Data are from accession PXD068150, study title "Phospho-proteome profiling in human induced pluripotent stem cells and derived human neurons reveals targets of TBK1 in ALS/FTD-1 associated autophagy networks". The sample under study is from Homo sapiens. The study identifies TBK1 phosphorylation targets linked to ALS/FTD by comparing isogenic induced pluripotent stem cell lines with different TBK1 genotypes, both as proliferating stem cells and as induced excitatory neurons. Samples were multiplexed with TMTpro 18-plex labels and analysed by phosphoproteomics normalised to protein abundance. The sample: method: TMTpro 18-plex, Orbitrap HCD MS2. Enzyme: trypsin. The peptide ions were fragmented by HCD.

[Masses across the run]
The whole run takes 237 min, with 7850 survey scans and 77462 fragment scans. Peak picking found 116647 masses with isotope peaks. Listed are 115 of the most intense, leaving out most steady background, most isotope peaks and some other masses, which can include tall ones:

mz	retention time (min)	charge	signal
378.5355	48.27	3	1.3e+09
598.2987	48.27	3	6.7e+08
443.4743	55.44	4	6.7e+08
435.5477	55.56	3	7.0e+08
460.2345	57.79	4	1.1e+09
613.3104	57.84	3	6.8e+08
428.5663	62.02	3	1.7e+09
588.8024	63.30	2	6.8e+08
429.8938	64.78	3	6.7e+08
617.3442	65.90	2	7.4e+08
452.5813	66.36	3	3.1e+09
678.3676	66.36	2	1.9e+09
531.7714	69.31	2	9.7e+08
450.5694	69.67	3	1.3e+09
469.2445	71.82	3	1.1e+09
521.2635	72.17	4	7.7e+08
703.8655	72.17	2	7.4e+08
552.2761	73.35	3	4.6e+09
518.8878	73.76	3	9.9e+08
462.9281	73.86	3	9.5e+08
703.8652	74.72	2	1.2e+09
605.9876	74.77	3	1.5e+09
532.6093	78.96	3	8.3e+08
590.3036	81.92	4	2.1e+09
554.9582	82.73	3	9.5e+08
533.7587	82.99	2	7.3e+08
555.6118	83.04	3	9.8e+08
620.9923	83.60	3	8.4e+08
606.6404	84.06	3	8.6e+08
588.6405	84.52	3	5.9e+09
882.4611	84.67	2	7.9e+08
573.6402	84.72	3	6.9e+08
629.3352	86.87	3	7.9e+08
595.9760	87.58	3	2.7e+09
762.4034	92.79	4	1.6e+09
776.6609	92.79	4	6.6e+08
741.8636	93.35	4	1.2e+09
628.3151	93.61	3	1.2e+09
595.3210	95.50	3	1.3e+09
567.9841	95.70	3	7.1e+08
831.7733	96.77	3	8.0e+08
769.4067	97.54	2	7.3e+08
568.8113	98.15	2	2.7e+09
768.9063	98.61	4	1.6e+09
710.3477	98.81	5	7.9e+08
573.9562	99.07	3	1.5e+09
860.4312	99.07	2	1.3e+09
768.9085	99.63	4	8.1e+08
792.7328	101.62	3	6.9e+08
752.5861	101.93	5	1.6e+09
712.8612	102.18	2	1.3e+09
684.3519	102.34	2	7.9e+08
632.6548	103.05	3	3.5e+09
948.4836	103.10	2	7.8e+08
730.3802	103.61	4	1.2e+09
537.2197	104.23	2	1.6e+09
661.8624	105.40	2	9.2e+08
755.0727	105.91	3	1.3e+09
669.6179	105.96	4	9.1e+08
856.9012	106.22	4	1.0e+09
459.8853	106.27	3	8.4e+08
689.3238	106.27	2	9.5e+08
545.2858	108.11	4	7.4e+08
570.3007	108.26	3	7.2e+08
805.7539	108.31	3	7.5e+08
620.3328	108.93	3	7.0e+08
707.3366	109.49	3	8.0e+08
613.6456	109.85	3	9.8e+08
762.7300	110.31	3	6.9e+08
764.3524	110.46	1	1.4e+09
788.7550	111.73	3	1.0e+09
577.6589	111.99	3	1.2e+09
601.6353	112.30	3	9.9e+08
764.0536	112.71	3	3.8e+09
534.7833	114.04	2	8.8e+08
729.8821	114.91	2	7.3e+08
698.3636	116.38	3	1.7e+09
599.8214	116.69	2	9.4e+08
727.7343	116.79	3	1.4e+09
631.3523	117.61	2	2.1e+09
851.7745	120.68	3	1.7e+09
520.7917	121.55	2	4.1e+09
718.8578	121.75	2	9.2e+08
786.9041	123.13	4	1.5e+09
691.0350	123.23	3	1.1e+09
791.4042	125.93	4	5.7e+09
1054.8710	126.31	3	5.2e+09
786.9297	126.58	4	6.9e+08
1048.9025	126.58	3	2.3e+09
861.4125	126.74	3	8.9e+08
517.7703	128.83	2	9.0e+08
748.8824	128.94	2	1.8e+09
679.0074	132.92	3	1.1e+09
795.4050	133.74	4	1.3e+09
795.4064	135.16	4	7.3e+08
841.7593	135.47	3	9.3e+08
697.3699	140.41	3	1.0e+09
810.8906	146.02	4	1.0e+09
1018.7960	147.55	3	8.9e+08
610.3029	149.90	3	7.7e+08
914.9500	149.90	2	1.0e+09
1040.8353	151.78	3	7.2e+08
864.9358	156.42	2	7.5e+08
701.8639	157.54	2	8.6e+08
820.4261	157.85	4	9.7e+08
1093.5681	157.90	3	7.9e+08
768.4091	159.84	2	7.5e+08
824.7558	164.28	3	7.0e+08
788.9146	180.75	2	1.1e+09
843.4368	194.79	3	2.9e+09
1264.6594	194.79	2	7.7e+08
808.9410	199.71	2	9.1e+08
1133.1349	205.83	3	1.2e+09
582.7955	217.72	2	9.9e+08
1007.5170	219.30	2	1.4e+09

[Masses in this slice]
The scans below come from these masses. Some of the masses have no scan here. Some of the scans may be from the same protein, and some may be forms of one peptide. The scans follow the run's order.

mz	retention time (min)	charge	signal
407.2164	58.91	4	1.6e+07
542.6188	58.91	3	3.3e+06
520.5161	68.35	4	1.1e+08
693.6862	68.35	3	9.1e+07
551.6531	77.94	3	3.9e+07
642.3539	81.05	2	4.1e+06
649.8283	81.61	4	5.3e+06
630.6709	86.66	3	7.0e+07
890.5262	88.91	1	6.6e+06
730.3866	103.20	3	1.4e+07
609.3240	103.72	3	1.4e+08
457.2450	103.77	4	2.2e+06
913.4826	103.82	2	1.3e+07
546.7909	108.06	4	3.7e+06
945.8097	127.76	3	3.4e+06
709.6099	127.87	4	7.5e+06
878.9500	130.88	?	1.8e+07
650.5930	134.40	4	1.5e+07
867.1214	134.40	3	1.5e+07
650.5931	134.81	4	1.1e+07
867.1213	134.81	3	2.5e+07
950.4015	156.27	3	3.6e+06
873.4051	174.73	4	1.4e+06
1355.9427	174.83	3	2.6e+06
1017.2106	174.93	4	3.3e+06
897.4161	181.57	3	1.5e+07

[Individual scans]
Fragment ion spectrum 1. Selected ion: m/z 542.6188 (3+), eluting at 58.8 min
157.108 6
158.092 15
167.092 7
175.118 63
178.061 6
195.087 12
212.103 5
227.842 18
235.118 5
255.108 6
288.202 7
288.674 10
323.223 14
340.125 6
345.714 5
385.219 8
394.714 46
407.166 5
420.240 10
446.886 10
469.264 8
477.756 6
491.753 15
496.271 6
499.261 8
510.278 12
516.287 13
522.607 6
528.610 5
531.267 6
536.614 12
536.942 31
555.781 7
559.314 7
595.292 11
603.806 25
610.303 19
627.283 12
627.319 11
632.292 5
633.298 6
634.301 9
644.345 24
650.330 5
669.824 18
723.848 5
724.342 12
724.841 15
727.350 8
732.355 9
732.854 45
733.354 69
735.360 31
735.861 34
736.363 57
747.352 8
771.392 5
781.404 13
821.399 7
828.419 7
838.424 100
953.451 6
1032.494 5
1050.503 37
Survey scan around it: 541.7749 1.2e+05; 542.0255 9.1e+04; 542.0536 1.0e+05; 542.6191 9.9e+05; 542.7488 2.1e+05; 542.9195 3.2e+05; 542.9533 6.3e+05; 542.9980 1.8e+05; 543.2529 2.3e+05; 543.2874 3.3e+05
Assigned peaks: y(7) (838.424), y(1) (175.118), b(4)^2 (394.714), y(9) (1050.503), precursor-NH3^3 (536.942), y(10)^2 (603.806), y(5) (644.345), b(9)^2 (669.824), y(1)-NH3 (158.092), b(6)^2 (491.753), y(4) (516.287), y(6) (781.404), precursor-H2O^3 (536.614), internal GH (195.087), y(5)-NH3 (627.319), y(10)-NH3^2 (595.292), b(2)^2 (288.674), b(1) (420.240), y(4)-NH3 (499.261), y(3)-NH3 (385.219), internal GH-CO (167.092), b(2)-NH3 (559.314), y(2) (288.202), b(5)-NH3 (828.419), y(7)-NH3 (821.399), b(7)^2 (555.781), y(8) (953.451), y(1)-H2O (157.108), y(9)-H2O (1032.494), internal PDGH (407.166), b(4)-NH3 (771.392)
ID: [TMTpro]-DRPDGHQNNLR [0.99]
From: Importin subunit beta-1 (KPNB1, Q14974)

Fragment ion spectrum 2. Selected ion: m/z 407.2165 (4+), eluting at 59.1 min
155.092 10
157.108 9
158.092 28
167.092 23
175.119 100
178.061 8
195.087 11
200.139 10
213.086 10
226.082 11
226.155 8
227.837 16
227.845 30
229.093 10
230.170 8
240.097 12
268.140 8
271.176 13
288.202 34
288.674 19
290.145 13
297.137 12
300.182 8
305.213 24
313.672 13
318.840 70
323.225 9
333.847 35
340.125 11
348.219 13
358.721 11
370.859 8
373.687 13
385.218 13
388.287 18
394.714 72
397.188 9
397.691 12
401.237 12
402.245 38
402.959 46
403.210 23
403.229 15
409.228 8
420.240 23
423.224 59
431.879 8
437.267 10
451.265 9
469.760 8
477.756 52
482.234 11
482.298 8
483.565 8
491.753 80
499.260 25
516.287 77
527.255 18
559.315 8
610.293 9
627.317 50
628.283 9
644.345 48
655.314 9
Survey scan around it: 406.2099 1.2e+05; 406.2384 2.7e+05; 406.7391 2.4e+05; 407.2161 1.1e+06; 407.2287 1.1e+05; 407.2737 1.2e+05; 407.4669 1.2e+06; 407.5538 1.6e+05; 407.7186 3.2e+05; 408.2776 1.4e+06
The same neutral mass as scan 1, in a different charge state and at about the same time. Recurring here: scan 1's b(1), b(2)^2, b(4)^2, b(6)^2, y(1), y(2), y(4) and y(5).
Assigned peaks: y(1) (175.119), b(6)^2 (491.753), y(4) (516.287), b(4)^2 (394.714), b(5)^2 (423.224), y(5)-NH3 (627.317), y(5) (644.345), precursor-NH3^4 (402.959), y(3) (402.245), y(2) (288.202), y(1)-NH3 (158.092), y(4)-NH3 (499.260), cleaved tag (305.213), precursor-NH3^4 M+1 (403.210), b(1) (420.240), internal GH-CO (167.092), b(2)^2 (288.674), y(2)-NH3 (271.176), y(3)-NH3 (385.218), internal GH (195.087), internal PD (213.086), internal NN (229.093), y(1)-H2O (157.108), b(2)-NH3 (559.315), b(7)^3 (370.859)
ID: [TMTpro]-DRPDGHQNNLR [0.99]
From: Importin subunit beta-1 (KPNB1, Q14974)

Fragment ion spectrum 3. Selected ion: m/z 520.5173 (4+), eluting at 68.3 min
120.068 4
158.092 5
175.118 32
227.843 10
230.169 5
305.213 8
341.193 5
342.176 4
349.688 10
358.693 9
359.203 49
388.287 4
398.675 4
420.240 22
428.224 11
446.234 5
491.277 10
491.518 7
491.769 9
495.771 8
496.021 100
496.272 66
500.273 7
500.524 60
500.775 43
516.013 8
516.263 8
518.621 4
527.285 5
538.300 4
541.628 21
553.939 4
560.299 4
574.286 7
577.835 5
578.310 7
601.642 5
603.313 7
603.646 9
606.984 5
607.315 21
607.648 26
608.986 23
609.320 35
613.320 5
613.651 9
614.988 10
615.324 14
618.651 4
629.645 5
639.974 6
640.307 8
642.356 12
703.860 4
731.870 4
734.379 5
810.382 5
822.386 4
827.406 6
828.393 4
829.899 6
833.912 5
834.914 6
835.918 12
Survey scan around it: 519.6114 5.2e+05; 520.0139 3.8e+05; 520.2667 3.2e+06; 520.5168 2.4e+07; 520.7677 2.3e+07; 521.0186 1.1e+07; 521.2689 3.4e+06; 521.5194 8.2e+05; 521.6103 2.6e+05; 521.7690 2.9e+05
Assigned peaks: precursor-H3PO4^4 (496.021), precursor-H3PO4^4 M+1 (496.272), y(3) (359.203), y(1) (175.118), b(1) (420.240), b(7)^2 (642.356), y(4)-H3PO4 (428.224), b(2) (491.277), y(6)-H3PO4^2 (349.688), precursor-H2O^4 (516.013), precursor-NH3^4 (516.263), cleaved tag (305.213), b(10)^3 (574.286), b(3) (578.310), y(7)-H3PO4 (827.406), y(3)-H2O (341.193), y(1)-NH3 (158.092), b(6)^2 (577.835), y(12)^3 (553.939), y(3)-NH3 (342.176), b(3)-H2O (560.299), b(9)^3 (518.621), y(6)^2 (398.675)
ID: [TMTpro]-DASSGK[TMTpro]ENRS[Phospho]PSR [0.90] / [TMTpro]-DASS[Phospho]GK[TMTpro]ENRSPSR [0.05]
The peaks do not settle the modification site.
From: Serine/threonine-protein kinase PRP4 homolog (PRP4K, Q13523)

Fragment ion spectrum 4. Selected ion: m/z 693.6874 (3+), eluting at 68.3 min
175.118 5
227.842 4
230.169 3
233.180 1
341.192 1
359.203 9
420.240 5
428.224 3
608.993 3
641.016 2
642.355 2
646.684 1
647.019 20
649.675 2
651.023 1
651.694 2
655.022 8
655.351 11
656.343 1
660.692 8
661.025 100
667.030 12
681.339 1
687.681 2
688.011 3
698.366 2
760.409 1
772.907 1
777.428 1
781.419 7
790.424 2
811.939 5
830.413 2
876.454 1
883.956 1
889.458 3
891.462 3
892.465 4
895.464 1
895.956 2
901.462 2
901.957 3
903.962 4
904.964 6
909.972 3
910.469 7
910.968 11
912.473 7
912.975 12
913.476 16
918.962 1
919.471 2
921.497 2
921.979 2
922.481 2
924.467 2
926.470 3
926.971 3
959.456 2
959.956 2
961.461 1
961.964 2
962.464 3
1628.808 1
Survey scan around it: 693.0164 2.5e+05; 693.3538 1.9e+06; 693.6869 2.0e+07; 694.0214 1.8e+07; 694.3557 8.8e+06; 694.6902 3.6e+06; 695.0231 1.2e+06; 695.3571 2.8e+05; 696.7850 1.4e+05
The same neutral mass as scan 3, in a different charge state and at about the same time. Recurring here: that scan's b(1), b(7)^2, y(1) and y(3).
Assigned peaks: precursor-H3PO4^3 (661.025), y(3) (359.203), y(12)-H3PO4^2 (781.419), y(1) (175.118), b(10)-H3PO4^2 (811.939), b(1) (420.240), precursor-NH3^3 (688.011), y(4)-H3PO4 (428.224), b(7)^2 (642.355), y(12)^2 (830.413), precursor-H2O^3 (687.681), y(6)-H3PO4 (698.366), b(9)^2 (777.428), y(3)-H2O (341.192)
ID: [TMTpro]-DASSGK[TMTpro]ENRS[Phospho]PSR [0.90]
From: Serine/threonine-protein kinase PRP4 homolog (PRP4K, Q13523)

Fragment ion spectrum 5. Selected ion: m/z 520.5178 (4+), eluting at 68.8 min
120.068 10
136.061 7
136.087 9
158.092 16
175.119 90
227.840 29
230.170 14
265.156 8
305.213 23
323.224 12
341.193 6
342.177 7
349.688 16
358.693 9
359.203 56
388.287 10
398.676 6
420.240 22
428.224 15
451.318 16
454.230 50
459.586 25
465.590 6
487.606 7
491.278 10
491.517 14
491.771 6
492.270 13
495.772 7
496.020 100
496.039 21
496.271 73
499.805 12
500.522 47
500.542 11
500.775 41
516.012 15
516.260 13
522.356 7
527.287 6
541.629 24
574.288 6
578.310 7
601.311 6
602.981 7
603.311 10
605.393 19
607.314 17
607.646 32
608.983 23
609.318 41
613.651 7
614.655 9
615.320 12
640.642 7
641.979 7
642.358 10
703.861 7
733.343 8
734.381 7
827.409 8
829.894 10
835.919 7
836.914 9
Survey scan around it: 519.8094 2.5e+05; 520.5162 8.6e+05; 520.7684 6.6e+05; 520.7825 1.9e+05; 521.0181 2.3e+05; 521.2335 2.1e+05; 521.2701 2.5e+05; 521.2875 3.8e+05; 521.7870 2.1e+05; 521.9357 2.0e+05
The same neutral mass as scan 4, at another charge. Recurring here: that scan's b(1), b(7)^2, y(1) and y(3).
Assigned peaks: precursor-H3PO4^4 (496.020), y(1) (175.119), precursor-H3PO4^4 M+1 (496.271), y(3) (359.203), cleaved tag (305.213), b(1) (420.240), y(6)-H3PO4^2 (349.688), y(1)-NH3 (158.092), precursor-H2O^4 (516.012), y(4)-H3PO4 (428.224), precursor-NH3^4 (516.260), b(2) (491.278), b(7)^2 (642.358), y(7)-H3PO4 (827.409), b(3) (578.310), y(3)-NH3 (342.177), y(3)-H2O (341.193), y(6)^2 (398.676), b(10)^3 (574.288)
ID: [TMTpro]-DASSGK[TMTpro]ENRS[Phospho]PSR [0.98]
From: Serine/threonine-protein kinase PRP4 homolog (PRP4K, Q13523)

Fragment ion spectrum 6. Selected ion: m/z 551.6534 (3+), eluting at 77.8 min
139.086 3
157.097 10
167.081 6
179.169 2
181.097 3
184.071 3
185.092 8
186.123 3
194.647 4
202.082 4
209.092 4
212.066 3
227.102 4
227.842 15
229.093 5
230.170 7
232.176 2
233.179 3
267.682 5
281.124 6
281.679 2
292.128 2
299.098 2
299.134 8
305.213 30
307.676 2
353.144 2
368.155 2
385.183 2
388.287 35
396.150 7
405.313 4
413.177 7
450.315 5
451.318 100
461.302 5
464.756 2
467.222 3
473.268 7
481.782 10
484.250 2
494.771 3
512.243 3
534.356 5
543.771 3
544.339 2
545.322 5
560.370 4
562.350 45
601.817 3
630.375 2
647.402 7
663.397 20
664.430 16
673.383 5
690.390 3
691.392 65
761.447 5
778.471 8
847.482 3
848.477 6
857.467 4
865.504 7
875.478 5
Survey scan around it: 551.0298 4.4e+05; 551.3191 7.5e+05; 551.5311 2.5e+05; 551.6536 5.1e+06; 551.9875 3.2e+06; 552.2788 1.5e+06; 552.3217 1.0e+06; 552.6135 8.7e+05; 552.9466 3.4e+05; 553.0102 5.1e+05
Assigned peaks: y(1) (451.318), b(3) (691.392), b(2) (562.350), cleaved tag (305.213), a(3) (663.397), y(3) (664.430), y(6)^2 (481.782), internal PS-CO (157.097), internal PS (185.092), internal PSN (299.134), y(4) (778.471), internal PSNN (413.177), y(5) (865.504), y(6)-NH3^2 (473.268), y(3)-NH3 (647.402), internal PSN-H2O (281.124), internal PS-H2O (167.081), y(5)-NH3 (848.477), y(4)-NH3 (761.447), b(2)-NH3 (545.322), b(3)-H2O (673.383), a(2) (534.356), internal NN (229.093), b(5) (875.478), internal EP (227.102), internal EP-H2O (209.092), internal SN (202.082), b(5)-H2O (857.467), a(1) (405.313), b(7)-NH3^2 (543.771), internal PSNNV (512.243), internal SN-H2O (184.071), a(5) (847.482), b(8)^2 (601.817), b(2)^2 (281.679), b(2)-H2O (544.339)
ID: K[TMTpro]EEPSNNVK[TMTpro] [0.50] / [TMTpro]-KEEPSNNVK[TMTpro] [0.40]
The peaks do not settle the modification site.
From: Importin subunit beta-1 (KPNB1, Q14974)

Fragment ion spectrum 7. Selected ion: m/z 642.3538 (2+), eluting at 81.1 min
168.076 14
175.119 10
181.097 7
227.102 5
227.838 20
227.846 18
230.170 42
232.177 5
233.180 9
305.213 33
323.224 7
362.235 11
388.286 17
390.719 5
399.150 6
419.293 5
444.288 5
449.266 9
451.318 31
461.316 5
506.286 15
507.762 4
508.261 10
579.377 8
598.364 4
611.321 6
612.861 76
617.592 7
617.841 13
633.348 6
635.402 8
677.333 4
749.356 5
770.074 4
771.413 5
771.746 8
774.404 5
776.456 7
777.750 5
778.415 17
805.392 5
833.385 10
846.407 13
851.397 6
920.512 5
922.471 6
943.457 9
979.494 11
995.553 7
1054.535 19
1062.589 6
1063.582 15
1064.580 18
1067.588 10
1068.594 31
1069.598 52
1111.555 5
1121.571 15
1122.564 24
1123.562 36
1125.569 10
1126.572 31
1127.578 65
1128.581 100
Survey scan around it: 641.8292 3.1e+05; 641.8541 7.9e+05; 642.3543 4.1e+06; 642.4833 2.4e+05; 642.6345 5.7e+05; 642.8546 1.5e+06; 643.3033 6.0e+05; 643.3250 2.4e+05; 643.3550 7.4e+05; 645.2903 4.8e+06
Assigned peaks: no ion series assigned
ID: none found

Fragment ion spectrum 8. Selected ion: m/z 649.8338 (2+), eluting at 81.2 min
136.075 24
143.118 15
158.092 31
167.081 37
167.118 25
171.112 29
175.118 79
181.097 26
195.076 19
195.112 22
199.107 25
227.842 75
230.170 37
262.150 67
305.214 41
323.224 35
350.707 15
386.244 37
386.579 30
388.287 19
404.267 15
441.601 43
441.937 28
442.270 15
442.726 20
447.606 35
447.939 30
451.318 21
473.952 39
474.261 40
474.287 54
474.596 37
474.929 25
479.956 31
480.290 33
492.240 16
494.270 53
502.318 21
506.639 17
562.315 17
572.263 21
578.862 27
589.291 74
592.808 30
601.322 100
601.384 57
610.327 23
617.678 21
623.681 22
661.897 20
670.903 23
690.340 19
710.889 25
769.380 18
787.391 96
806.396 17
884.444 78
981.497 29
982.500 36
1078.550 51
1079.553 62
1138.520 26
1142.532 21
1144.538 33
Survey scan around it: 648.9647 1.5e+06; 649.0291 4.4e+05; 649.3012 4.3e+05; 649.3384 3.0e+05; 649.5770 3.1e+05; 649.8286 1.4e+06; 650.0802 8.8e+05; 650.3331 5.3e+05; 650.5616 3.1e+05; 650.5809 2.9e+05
Assigned peaks: no ion series assigned
ID: no reliable match

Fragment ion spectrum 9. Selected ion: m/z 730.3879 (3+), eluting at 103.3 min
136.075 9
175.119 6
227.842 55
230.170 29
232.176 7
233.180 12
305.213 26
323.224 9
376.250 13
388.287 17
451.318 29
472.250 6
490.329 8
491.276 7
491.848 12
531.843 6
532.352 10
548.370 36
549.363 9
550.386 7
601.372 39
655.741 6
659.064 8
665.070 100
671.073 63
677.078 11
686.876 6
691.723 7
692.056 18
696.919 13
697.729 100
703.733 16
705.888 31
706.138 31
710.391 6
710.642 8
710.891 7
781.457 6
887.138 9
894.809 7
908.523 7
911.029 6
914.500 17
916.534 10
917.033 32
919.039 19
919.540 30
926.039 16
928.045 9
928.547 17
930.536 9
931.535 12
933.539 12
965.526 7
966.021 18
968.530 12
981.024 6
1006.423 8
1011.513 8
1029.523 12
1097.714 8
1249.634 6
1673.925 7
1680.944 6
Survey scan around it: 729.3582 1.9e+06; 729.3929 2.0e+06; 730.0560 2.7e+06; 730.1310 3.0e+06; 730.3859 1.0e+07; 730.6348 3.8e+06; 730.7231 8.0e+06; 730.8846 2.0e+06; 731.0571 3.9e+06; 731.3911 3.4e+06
Assigned peaks: precursor-H3PO4^3 (697.729), b(3)-H3PO4 (601.372), y(1) (451.318), cleaved tag (305.213), b(1) (376.250), y(7)-H3PO4^2 (696.919), y(3)^2 (491.848), b(2) (532.352), y(4)^2 (549.363), y(4) (1097.714), y(2) (550.386)
ID: [TMTpro]-ARS[Phospho]PT[Phospho]DDK[TMTpro]VK[TMTpro] [0.99]
From: Serine/threonine-protein kinase PRP4 homolog (PRP4K, Q13523)

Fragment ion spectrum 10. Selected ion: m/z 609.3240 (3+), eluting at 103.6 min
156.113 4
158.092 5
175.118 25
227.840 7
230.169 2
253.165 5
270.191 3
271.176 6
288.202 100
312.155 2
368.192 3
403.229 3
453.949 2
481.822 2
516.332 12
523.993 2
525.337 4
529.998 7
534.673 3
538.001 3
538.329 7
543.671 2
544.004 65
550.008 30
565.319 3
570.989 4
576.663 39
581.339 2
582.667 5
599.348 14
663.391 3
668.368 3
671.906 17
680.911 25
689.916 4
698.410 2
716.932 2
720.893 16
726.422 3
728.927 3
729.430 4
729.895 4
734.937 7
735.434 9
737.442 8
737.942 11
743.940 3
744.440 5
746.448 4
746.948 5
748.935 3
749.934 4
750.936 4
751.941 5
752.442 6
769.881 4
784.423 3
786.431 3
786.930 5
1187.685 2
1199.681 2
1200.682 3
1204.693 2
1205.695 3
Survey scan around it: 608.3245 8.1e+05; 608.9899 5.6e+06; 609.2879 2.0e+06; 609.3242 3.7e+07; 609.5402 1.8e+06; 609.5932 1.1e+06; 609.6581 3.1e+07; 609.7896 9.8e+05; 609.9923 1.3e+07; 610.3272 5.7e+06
Assigned peaks: y(2) (288.202), precursor-H3PO4^3 (576.663), y(1) (175.118), b(7)-H3PO4^2 (720.893), y(5) (599.348), y(2)-NH3 (271.176), y(1)-NH3 (158.092), b(7)^2 (769.881), y(6)-H3PO4 (668.368), y(2)-H2O (270.191), y(3) (403.229), b(4)-H3PO4^2 (565.319), b(3)-H3PO4^2 (481.822), y(5)-H2O (581.339), internal PVD (312.155)
ID: [TMTpro]-K[TMTpro]S[Phospho]RS[Phospho]PVDLR [0.99]
From: Serine/threonine-protein kinase PRP4 homolog (PRP4K, Q13523)

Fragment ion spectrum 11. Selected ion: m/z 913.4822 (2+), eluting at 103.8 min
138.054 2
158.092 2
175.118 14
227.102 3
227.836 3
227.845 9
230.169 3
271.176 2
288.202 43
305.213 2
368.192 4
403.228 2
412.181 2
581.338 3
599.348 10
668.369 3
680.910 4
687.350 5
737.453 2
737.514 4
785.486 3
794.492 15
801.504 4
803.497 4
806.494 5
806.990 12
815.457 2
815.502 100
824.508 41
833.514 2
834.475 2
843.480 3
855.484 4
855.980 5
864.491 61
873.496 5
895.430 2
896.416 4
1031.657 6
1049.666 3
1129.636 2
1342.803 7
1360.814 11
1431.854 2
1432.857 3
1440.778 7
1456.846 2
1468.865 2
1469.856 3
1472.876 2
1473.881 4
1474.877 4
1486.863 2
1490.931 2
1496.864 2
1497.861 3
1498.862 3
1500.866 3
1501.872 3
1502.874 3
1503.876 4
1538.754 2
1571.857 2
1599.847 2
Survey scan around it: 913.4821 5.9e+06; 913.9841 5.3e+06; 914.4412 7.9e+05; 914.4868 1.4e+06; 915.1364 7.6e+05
The same neutral mass as scan 10, in a different charge state and at about the same time. Recurring here: that scan's y(1), y(2), y(3) and y(5).
Assigned peaks: precursor-H3PO4^2 (864.491), y(2) (288.202), y(1) (175.118), y(5) (599.348), b(7)-H3PO4 (1440.778), b(1) (737.514), y(6)-H3PO4 (668.369), y(5)-H2O (581.338), y(1)-NH3 (158.092), b(7) (1538.754), cleaved tag (305.213), b(4)-H3PO4 (1129.636), y(2)-NH3 (271.176), y(3) (403.228)
ID: [TMTpro]-K[TMTpro]S[Phospho]RS[Phospho]PVDLR [0.99]
From: Serine/threonine-protein kinase PRP4 homolog (PRP4K, Q13523)

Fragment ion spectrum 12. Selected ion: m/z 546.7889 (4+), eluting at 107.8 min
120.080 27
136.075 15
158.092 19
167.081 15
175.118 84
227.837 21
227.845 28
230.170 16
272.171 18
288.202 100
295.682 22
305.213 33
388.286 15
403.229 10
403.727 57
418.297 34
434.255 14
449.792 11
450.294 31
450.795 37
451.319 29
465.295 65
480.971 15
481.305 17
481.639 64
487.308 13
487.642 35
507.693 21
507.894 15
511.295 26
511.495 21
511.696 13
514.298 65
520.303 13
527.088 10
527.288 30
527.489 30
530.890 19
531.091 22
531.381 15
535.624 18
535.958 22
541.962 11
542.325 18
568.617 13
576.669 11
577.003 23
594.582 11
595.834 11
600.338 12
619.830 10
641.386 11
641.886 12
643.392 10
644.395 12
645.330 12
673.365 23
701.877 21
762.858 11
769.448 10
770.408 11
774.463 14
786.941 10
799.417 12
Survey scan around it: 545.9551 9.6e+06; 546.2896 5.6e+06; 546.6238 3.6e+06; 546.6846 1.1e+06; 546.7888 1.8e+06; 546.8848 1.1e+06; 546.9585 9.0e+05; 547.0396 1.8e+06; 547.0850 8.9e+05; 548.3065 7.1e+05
Assigned peaks: y(2) (288.202), y(1) (175.118), b(1) (418.297), cleaved tag (305.213), b(9)^2 (673.365), b(10)^2 (701.877), y(1)-NH3 (158.092), b(2) (531.381), y(5) (645.330), b(11)^2 (770.408), y(13)^2 (762.858), y(3) (403.229)
ID: [TMTpro]-LLETTDRPDGHQNN[Deamidated]LR [0.98]
From: Importin subunit beta-1 (KPNB1, Q14974)

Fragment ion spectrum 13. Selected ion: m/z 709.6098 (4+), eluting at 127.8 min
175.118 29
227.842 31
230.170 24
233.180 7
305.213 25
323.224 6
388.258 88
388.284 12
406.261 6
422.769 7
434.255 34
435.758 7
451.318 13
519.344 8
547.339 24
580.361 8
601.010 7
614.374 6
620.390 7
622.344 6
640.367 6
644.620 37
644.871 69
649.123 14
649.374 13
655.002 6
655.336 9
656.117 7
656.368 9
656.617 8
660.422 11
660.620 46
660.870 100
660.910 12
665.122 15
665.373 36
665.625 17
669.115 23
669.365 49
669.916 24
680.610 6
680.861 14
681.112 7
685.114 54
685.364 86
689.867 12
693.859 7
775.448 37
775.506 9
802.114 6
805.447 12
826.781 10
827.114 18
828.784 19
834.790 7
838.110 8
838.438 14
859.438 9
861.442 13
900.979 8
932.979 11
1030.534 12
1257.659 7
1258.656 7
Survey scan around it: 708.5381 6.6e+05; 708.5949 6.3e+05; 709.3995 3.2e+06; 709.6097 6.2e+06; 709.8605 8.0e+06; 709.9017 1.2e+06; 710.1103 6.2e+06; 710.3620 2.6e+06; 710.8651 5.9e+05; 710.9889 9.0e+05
Assigned peaks: y(4)^2 (388.258), precursor-H3PO4^4 M+1 (685.364), precursor-H3PO4^4 (685.114), b(4) (775.448), b(1) (434.255), y(1) (175.118), cleaved tag (305.213), b(2) (547.339), b(7)-H3PO4 (1030.534), b(3) (660.422), y(4) (775.506), a(2) (519.344), y(5)-H3PO4^2 (422.769), a(1) (406.261)
ID: [TMTpro]-EIIDAS[Phospho]DK[TMTpro]EGM[Oxidation]S[Phospho]PAK[TMTpro]R [0.99]
From: Serine/threonine-protein kinase PRP4 homolog (PRP4K, Q13523)

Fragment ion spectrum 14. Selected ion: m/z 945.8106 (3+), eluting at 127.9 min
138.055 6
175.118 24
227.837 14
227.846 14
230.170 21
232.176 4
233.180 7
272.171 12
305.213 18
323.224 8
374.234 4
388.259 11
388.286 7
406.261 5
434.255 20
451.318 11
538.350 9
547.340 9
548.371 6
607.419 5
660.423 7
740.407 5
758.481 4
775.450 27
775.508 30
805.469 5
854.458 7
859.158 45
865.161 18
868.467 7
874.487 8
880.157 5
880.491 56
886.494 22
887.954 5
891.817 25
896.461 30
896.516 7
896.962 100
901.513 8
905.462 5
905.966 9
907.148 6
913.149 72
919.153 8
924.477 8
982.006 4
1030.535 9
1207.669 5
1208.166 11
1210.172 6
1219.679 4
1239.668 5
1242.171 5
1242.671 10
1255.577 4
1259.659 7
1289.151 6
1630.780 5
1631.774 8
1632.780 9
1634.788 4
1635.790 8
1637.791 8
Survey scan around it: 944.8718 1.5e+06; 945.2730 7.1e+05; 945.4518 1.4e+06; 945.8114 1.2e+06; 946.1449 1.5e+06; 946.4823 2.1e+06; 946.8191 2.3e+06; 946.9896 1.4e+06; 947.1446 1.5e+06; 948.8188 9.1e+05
Same neutral mass as scan 13, in a different charge state and at about the same time. The peaks in common include scan 13's b(1), b(2), b(3), b(4), y(1), y(4) and y(4)^2.
Assigned peaks: precursor-H3PO4^3 (913.149), y(4) (775.508), b(4) (775.450), y(1) (175.118), b(1) (434.255), cleaved tag (305.213), y(4)^2 (388.259), b(2) (547.340), b(7)-H3PO4 (1030.535), precursor-CH4SO^3 (924.477), b(3) (660.423), y(9)^2 (854.458), y(9)-H3PO4^2 (805.469), y(2) (607.419), a(1) (406.261), y(4)-NH3 (758.481), y(12)-H3PO4^2 (982.006)
ID: [TMTpro]-EIIDAS[Phospho]DK[TMTpro]EGM[Oxidation]S[Phospho]PAK[TMTpro]R [0.99]
From: Serine/threonine-protein kinase PRP4 homolog (PRP4K, Q13523)

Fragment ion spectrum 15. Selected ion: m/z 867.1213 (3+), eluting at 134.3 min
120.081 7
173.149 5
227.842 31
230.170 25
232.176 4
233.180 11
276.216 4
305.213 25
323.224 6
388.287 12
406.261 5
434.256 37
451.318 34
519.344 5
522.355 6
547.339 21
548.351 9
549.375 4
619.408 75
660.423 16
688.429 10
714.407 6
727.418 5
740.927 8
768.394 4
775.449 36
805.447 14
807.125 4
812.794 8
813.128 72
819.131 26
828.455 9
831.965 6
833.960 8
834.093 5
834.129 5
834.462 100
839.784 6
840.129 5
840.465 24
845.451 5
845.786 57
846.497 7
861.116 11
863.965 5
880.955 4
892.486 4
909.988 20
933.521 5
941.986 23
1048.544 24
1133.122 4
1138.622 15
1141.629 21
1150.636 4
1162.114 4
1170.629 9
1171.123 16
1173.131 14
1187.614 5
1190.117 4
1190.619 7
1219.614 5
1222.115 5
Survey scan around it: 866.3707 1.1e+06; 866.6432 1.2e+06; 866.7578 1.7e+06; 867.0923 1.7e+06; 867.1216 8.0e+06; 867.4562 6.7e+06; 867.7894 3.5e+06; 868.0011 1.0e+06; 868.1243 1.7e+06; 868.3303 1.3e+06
Relative to scan 14, the neutral mass is about 236.07 Da lighter. The peaks in common include that scan's b(1), b(2), b(3) and b(4).
Assigned peaks: precursor-H3PO4^3 (834.462), y(3) (619.408), precursor-CH4SO^3 (845.786), b(1) (434.256), b(4) (775.449), y(1) (451.318), cleaved tag (305.213), b(7) (1048.544), b(12)-H3PO4^2 (941.986), b(2) (547.339), b(3) (660.423), b(9)^2 (805.447), precursor-H2O^3 (861.116), y(4)-H3PO4 (688.429), y(10)-H3PO4^2 (828.455), b(10)^2 (833.960), b(8)^2 (740.927), y(2) (522.355), a(1) (406.261), a(2) (519.344), b(6) (933.521), y(8)-H3PO4^2 (727.418), y(11)-H3PO4^2 (863.965), y(6)-H3PO4 (892.486), y(4)-H2O (768.394)
ID: [TMTpro]-EIIDASDK[TMTpro]EGM[Oxidation]S[Phospho]PAK[TMTpro] [0.99]
From: Serine/threonine-protein kinase PRP4 homolog (PRP4K, Q13523)

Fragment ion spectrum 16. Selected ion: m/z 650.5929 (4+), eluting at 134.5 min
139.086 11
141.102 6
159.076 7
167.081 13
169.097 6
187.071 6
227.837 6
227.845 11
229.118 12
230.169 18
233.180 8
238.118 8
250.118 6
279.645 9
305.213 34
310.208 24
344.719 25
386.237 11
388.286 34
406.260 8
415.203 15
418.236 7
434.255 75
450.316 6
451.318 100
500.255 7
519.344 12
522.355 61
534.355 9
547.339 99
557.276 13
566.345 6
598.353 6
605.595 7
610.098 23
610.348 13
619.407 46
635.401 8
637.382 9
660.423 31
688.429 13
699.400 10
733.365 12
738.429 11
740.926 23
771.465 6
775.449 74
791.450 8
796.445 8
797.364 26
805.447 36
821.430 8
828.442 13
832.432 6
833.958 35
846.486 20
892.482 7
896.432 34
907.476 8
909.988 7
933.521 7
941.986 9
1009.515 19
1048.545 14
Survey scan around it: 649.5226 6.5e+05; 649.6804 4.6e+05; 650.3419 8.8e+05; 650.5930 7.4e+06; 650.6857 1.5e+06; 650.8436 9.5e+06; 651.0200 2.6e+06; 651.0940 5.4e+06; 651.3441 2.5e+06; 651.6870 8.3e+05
The same neutral mass as scan 15, at another charge and at about the same time. Recurring here: scan 15's b(6), b(7), b(8)^2, b(9)^2, b(10)^2, y(1), y(2) and y(3).
Assigned peaks: y(1) (451.318), b(2) (547.339), b(1) (434.255), b(4) (775.449), y(2) (522.355), y(3) (619.407), b(9)^2 (805.447), b(10)^2 (833.958), cleaved tag (305.213), b(3) (660.423), y(4)-H3PO4^2 (344.719), y(3)^2 (310.208), b(8)^2 (740.926), b(5) (846.486), b(7) (1048.545), y(4)-H3PO4 (688.429), y(10)-H3PO4^2 (828.442), internal ID (229.118), a(2) (519.344), b(12)-H3PO4^2 (941.986), a(1) (406.260), b(9)-H2O^2 (796.445), b(11)^2 (907.476), y(5)-H3PO4^2 (418.236), b(6) (933.521), internal AS (159.076), y(6)-H3PO4 (892.482), internal PA (169.097), internal PA-CO (141.102), internal DA (187.071)
ID: [TMTpro]-EIIDASDK[TMTpro]EGM[Oxidation]S[Phospho]PAK[TMTpro] [0.99]
From: Serine/threonine-protein kinase PRP4 homolog (PRP4K, Q13523)

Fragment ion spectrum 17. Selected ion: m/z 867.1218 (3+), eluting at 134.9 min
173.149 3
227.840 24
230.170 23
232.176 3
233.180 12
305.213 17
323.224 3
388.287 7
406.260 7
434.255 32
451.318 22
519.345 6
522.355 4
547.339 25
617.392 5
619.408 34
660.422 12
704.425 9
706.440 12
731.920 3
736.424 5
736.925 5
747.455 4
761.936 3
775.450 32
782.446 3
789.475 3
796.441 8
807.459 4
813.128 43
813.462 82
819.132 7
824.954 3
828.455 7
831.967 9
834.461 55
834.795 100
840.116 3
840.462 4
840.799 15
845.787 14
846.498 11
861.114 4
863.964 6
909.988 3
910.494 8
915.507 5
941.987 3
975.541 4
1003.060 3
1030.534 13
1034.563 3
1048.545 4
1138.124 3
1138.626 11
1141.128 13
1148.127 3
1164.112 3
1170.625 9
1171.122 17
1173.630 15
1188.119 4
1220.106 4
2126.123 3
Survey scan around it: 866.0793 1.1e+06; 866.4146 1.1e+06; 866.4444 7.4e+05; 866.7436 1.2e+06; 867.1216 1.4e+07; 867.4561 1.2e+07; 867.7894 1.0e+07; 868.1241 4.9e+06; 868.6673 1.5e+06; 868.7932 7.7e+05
Same neutral mass as scan 16, in a different charge state and at about the same time. A modification may sit on another residue here, which would move the fragments between the two sites. The peaks in common include that scan's b(1), b(2), b(3), b(4), y(1), y(2) and y(3).
Assigned peaks: precursor-H3PO4^3 M+1 (834.795), precursor-H3PO4^3 (834.461), y(3) (619.408), b(4) (775.450), b(1) (434.255), b(2) (547.339), y(1) (451.318), cleaved tag (305.213), precursor-CH4SO^3 (845.787), b(7)-H3PO4 (1030.534), b(3) (660.422), y(4) (706.440), y(6)-CH4SO (846.498), y(8)-CH4SO^2 (704.425), y(6) (910.494), b(9)-H3PO4^2 (796.441), a(1) (406.260), y(10)-H3PO4^2 (828.455), y(11)-H3PO4^2 (863.964), a(2) (519.345), y(8)^2 M+1 (736.925), y(8)^2 (736.424), b(6)-H3PO4 (915.507), y(2) (522.355), y(7)-CH4SO (975.541), a(4) (747.455), precursor-H2O^3 (861.114), b(10)-H3PO4^2 (824.954), y(5)-CH4SO (789.475), y(14)-H3PO4^2 (1034.563), b(12)-H3PO4^2 (941.987), b(8)-H3PO4^2 (731.920)
ID: [TMTpro]-EIIDAS[Phospho]DK[TMTpro]EGM[Oxidation]SPAK[TMTpro] [0.99]
From: Serine/threonine-protein kinase PRP4 homolog (PRP4K, Q13523)

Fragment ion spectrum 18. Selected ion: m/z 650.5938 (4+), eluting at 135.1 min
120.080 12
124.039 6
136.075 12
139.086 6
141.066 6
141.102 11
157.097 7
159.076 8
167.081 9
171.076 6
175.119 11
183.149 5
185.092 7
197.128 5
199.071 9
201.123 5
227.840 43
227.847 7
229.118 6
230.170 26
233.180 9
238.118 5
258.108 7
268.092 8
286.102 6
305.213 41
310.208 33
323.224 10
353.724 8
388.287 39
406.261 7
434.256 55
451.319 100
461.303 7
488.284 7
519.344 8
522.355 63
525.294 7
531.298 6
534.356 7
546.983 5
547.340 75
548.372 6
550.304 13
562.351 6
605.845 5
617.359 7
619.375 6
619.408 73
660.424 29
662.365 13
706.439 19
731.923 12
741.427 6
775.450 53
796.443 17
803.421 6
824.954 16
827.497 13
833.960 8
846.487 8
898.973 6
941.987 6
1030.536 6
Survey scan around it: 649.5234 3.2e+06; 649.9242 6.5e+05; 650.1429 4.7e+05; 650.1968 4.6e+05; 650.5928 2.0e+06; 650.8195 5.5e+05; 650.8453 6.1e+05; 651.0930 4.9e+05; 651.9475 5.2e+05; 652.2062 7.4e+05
Same neutral mass as scan 17, in a different charge state and at about the same time. Shared peaks include that scan's b(1), b(2), b(3), b(4), y(1), y(2), y(3) and y(4).
Assigned peaks: y(1) (451.319), b(2) (547.340), y(3) (619.408), y(2) (522.355), b(1) (434.256), b(4) (775.450), cleaved tag (305.213), y(3)^2 (310.208), b(3) (660.424), y(4) (706.439), b(9)-H3PO4^2 (796.443), b(10)-H3PO4^2 (824.954), b(8)-H3PO4^2 (731.923), internal SP-H2O (167.081), b(5) (846.487), a(2) (519.344), y(4)^2 (353.724), internal SP (185.092), internal SP-CO (157.097), a(1) (406.261), internal K[TMTpro]E-CO (534.356), b(12)-H3PO4^2 (941.987), internal ID (229.118), b(7)-H3PO4 (1030.536), internal K[TMTpro]E (562.351), internal K[TMTpro]EG (619.375), internal ID-CO (201.123)
ID: [TMTpro]-EIIDAS[Phospho]DK[TMTpro]EGM[Oxidation]SPAK[TMTpro] [0.99]
From: Serine/threonine-protein kinase PRP4 homolog (PRP4K, Q13523)

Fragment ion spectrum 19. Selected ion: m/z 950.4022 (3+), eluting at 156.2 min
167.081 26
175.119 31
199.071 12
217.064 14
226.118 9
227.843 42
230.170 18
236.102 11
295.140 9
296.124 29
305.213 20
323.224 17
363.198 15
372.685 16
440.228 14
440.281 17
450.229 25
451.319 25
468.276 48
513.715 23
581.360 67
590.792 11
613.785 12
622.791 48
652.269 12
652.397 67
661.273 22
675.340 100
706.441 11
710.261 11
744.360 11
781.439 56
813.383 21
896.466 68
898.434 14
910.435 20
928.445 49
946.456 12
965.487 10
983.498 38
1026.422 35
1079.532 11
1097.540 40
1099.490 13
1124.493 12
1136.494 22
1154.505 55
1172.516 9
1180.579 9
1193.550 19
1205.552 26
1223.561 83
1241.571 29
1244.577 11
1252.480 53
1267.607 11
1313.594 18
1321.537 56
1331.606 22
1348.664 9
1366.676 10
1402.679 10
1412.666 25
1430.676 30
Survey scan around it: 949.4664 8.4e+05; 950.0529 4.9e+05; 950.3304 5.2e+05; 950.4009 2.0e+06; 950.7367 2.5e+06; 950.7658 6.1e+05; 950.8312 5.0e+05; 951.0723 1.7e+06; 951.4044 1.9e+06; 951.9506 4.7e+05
Assigned peaks: y(6) (675.340), b(5) (896.466), b(3) (652.397), b(2) (581.360), b(4) (781.439), y(12)-H3PO4 (1321.537), y(9)-H3PO4 (928.445), b(1) (468.276), b(7) (1097.540), b(6) (983.498), y(9) (1026.422), y(1) (175.119), b(10) (1430.676), b(10)-H2O (1412.666), y(4) (450.229), y(9)^2 (513.715), y(12)-H3PO4^2 (661.273), b(9) (1331.606), cleaved tag (305.213), b(9)-H2O (1313.594), a(1) (440.281), y(7)-H3PO4^2 (372.685), y(3) (363.198), b(8) (1244.577), y(12)^2 (710.261), b(9)-CH4SO (1267.607), y(7)-H3PO4 (744.360), b(7)-H2O (1079.532), b(6)-H2O (965.487), b(10)-CH4SO (1366.676), a(10) (1402.679), internal PQ (226.118), b(8)-CH4SO (1180.579)
ID: [TMTpro]-YLAEDSNM[Oxidation]SVPS[Phospho]EPSS[Phospho]PQSSTR [0.98]
From: Serine/threonine-protein kinase PRP4 homolog (PRP4K, Q13523)

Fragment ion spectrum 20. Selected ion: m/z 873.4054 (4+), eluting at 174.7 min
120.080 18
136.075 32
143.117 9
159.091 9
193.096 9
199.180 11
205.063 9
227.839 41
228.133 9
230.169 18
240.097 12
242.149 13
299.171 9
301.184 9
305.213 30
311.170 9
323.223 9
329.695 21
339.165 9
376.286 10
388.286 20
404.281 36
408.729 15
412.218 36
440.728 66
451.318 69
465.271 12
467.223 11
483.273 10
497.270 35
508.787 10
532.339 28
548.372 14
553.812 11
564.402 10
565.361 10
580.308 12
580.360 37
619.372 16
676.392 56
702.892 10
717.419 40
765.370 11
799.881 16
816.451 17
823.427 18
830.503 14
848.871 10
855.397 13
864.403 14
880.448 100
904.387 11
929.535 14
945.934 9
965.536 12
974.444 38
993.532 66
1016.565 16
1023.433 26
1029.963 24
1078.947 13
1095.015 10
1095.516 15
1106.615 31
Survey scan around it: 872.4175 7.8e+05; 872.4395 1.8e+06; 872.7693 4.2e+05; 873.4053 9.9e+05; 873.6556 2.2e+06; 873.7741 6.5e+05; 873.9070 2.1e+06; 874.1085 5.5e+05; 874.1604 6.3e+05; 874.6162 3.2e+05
Assigned peaks: b(6) (880.448), y(1) (451.318), b(7) (993.532), b(4) (676.392), y(3) (717.419), y(2) (580.360), b(1) (404.281), immonium Y (136.075), b(8) (1106.615), cleaved tag (305.213), b(2) (532.339), y(15)-H3PO4^2 (1023.433), b(5) (823.427), b(6)-CH4SO (816.451), y(6) (1016.565), b(3) (619.372), b(7)-CH4SO (929.535), y(4) (830.503), internal LQ (242.149), a(7) (965.536), y(11)-H3PO4^2 (765.370), y(6)^2 (508.787), a(1) (376.286), y(12)-H3PO4^2 (848.871), internal GM[Oxidation] (205.063), internal LQG (299.171)
ID: [TMTpro]-VQSGM[Oxidation]GLILQGYES[Phospho]GS[Phospho]EEEGEIHEK[TMTpro] [0.95]
From: Serine/threonine-protein kinase PRP4 homolog (PRP4K, Q13523)

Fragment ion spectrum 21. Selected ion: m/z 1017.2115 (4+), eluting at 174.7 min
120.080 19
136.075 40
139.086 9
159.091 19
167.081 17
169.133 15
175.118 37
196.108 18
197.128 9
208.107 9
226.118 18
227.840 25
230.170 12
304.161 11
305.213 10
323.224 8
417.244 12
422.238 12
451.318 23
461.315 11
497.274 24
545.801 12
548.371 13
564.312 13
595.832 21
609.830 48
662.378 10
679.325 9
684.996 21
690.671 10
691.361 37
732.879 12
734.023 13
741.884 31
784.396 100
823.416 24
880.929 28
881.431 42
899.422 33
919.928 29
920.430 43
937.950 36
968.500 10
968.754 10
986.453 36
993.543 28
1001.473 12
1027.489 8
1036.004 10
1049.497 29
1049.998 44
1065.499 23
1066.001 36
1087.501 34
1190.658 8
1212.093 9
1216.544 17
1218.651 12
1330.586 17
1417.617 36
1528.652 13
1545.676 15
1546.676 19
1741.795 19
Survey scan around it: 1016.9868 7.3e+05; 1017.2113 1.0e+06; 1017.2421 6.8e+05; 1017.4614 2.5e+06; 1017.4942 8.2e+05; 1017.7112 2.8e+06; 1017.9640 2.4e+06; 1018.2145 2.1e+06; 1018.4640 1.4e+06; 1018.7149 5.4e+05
Assigned peaks: y(6) (784.396), b(8)^2 (609.830), y(16)^2 M+1 (920.430), immonium Y (136.075), b(9)^2 (691.361), y(1) (175.118), y(8) (986.453), y(12) (1417.617), y(9) (1087.501), y(7) (899.422), b(10)^2 (741.884), y(16)^2 (919.928), b(6) (993.543), b(6)^2 (497.274), y(15) (1741.795), y(13) M+1 (1546.676), immonium F (120.080), immonium W (159.091), internal PQ (226.118), y(11) (1330.586), y(10) (1216.544), y(13) (1545.676), internal PV-CO (169.133), y(4) (564.312), y(13)-NH3 (1528.652), b(10)-H2O^2 (732.879), b(7)^2 (545.801), internal PPVQ (422.238), y(3) (417.244), b(8) (1218.651), b(1) (461.315), y(2) (304.161), cleaved tag (305.213), internal PV (197.128), a(8) (1190.658)
ID: [TMTpro]-RPYTGNPQYTY[Phospho]NNWSPPVQSNETSN[Deamidated]GYFLER at M+1 [0.90]
From: Ubiquitin carboxyl-terminal hydrolase 9X (USP9X, Q93008)

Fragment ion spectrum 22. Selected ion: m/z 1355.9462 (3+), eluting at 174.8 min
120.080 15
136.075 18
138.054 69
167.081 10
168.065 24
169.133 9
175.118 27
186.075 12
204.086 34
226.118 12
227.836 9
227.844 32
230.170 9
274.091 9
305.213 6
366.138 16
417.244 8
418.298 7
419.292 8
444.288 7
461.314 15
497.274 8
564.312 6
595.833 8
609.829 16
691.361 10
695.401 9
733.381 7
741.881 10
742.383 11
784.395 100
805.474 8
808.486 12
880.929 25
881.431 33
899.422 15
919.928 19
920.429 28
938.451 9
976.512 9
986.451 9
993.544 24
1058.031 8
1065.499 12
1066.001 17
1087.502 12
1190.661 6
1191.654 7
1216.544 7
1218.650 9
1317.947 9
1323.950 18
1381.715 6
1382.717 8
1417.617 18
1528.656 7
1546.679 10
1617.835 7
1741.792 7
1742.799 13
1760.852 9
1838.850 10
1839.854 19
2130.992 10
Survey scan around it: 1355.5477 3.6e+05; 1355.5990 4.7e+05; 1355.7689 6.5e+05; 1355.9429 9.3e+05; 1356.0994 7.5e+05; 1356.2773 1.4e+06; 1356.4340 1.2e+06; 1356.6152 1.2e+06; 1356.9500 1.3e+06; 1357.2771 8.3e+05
Assigned peaks: y(6) (784.395), y(16)^2 M+1 (920.429), y(1) (175.118), b(6) (993.544), y(16)^2 (919.928), y(16) M+1 (1839.854), immonium Y (136.075), y(12) (1417.617), b(8)^2 (609.829), immonium F (120.080), b(1) (461.314), y(7) (899.422), y(15) M+1 (1742.799), y(9) (1087.502), internal PQ (226.118), b(10)^2 M+1 (742.383), y(16) (1838.850), b(9)^2 (691.361), b(10)^2 (741.881), b(6)-NH3 (976.512), b(8) (1218.650), y(8) (986.451), b(6)^2 (497.274), b(9) M+1 (1382.717), y(3) (417.244), y(10) (1216.544), y(15) (1741.792), y(13)-NH3 (1528.656), y(4) (564.312), b(9) (1381.715), a(8) (1190.661), cleaved tag (305.213)
ID: [TMTpro]-RPYTGNPQYTY[Phospho]NNWSPPVQSNETSN[Deamidated]GYFLER at M+1 [0.90]
From: Ubiquitin carboxyl-terminal hydrolase 9X (USP9X, Q93008)

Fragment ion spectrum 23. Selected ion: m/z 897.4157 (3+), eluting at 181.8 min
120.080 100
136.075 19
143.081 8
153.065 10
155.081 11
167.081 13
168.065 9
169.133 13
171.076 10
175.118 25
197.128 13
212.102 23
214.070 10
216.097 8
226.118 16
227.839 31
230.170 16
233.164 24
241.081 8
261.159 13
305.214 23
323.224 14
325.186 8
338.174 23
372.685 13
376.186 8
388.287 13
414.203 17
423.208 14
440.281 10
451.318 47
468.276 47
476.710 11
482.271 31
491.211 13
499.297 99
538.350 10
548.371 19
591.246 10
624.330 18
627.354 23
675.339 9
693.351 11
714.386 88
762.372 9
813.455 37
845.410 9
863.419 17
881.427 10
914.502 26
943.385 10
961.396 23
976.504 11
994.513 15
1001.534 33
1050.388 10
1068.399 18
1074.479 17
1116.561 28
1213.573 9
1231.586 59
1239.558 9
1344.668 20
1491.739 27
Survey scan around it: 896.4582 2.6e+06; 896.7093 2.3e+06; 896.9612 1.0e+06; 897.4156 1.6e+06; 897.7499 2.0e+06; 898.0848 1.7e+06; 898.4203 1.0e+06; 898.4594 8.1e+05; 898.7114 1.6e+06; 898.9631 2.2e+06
Assigned peaks: no ion series assigned
ID: not identified

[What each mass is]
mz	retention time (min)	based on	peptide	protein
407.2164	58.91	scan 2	[TMTpro]-DRPDGHQNNLR	KPNB1
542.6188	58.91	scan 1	[TMTpro]-DRPDGHQNNLR	KPNB1
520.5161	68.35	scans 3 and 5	[TMTpro]-DASSGK[TMTpro]ENRS[Phospho]PSR	PRP4K
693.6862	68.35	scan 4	[TMTpro]-DASSGK[TMTpro]ENRS[Phospho]PSR	PRP4K
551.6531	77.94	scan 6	K[TMTpro]EEPSNNVK[TMTpro] (site uncertain)	KPNB1
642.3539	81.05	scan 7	unassigned	-
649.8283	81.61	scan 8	unassigned	-
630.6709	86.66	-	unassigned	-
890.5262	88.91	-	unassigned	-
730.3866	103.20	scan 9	[TMTpro]-ARS[Phospho]PT[Phospho]DDK[TMTpro]VK[TMTpro]	PRP4K
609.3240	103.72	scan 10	[TMTpro]-K[TMTpro]S[Phospho]RS[Phospho]PVDLR	PRP4K
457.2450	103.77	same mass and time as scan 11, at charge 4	[TMTpro]-K[TMTpro]S[Phospho]RS[Phospho]PVDLR	PRP4K
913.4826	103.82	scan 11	[TMTpro]-K[TMTpro]S[Phospho]RS[Phospho]PVDLR	PRP4K
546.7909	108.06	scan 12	[TMTpro]-LLETTDRPDGHQNN[Deamidated]LR	KPNB1
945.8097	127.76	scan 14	[TMTpro]-EIIDAS[Phospho]DK[TMTpro]EGM[Oxidation]S[Phospho]PAK[TMTpro]R	PRP4K
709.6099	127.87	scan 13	[TMTpro]-EIIDAS[Phospho]DK[TMTpro]EGM[Oxidation]S[Phospho]PAK[TMTpro]R	PRP4K
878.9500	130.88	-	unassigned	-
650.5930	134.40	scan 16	[TMTpro]-EIIDASDK[TMTpro]EGM[Oxidation]S[Phospho]PAK[TMTpro]	PRP4K
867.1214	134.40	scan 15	[TMTpro]-EIIDASDK[TMTpro]EGM[Oxidation]S[Phospho]PAK[TMTpro]	PRP4K
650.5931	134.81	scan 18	[TMTpro]-EIIDAS[Phospho]DK[TMTpro]EGM[Oxidation]SPAK[TMTpro]	PRP4K
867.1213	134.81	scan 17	[TMTpro]-EIIDAS[Phospho]DK[TMTpro]EGM[Oxidation]SPAK[TMTpro]	PRP4K
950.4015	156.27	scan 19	[TMTpro]-YLAEDSNM[Oxidation]SVPS[Phospho]EPSS[Phospho]PQSSTR	PRP4K
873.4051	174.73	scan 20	[TMTpro]-VQSGM[Oxidation]GLILQGYES[Phospho]GS[Phospho]EEEGEIHEK[TMTpro]	PRP4K
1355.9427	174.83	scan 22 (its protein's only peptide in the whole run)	[TMTpro]-RPYTGNPQYTY[Phospho]NNWSPPVQSNETSN[Deamidated]GYFLER at M+1	USP9X (rests on one peptide)
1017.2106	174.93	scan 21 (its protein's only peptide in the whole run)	[TMTpro]-RPYTGNPQYTY[Phospho]NNWSPPVQSNETSN[Deamidated]GYFLER at M+1	USP9X (rests on one peptide)
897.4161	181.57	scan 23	unassigned	-

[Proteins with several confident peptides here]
- Scans 1, 2, 6 and 12: 3 peptides of Importin subunit beta-1 (KPNB1, Q14974). These scans cover residues 183-191 and 510-525 of its 876 residues.
- Scans 3, 4, 5, 9, 10, 11, 13, 14, 15, 16, 17, 18, 19 and 20: 7 peptides of Serine/threonine-protein kinase PRP4 homolog (PRP4K, Q13523). These scans cover residues 82-97, 129-153, 255-264, 291-299, 332-344 and 554-575 of its 1007 residues.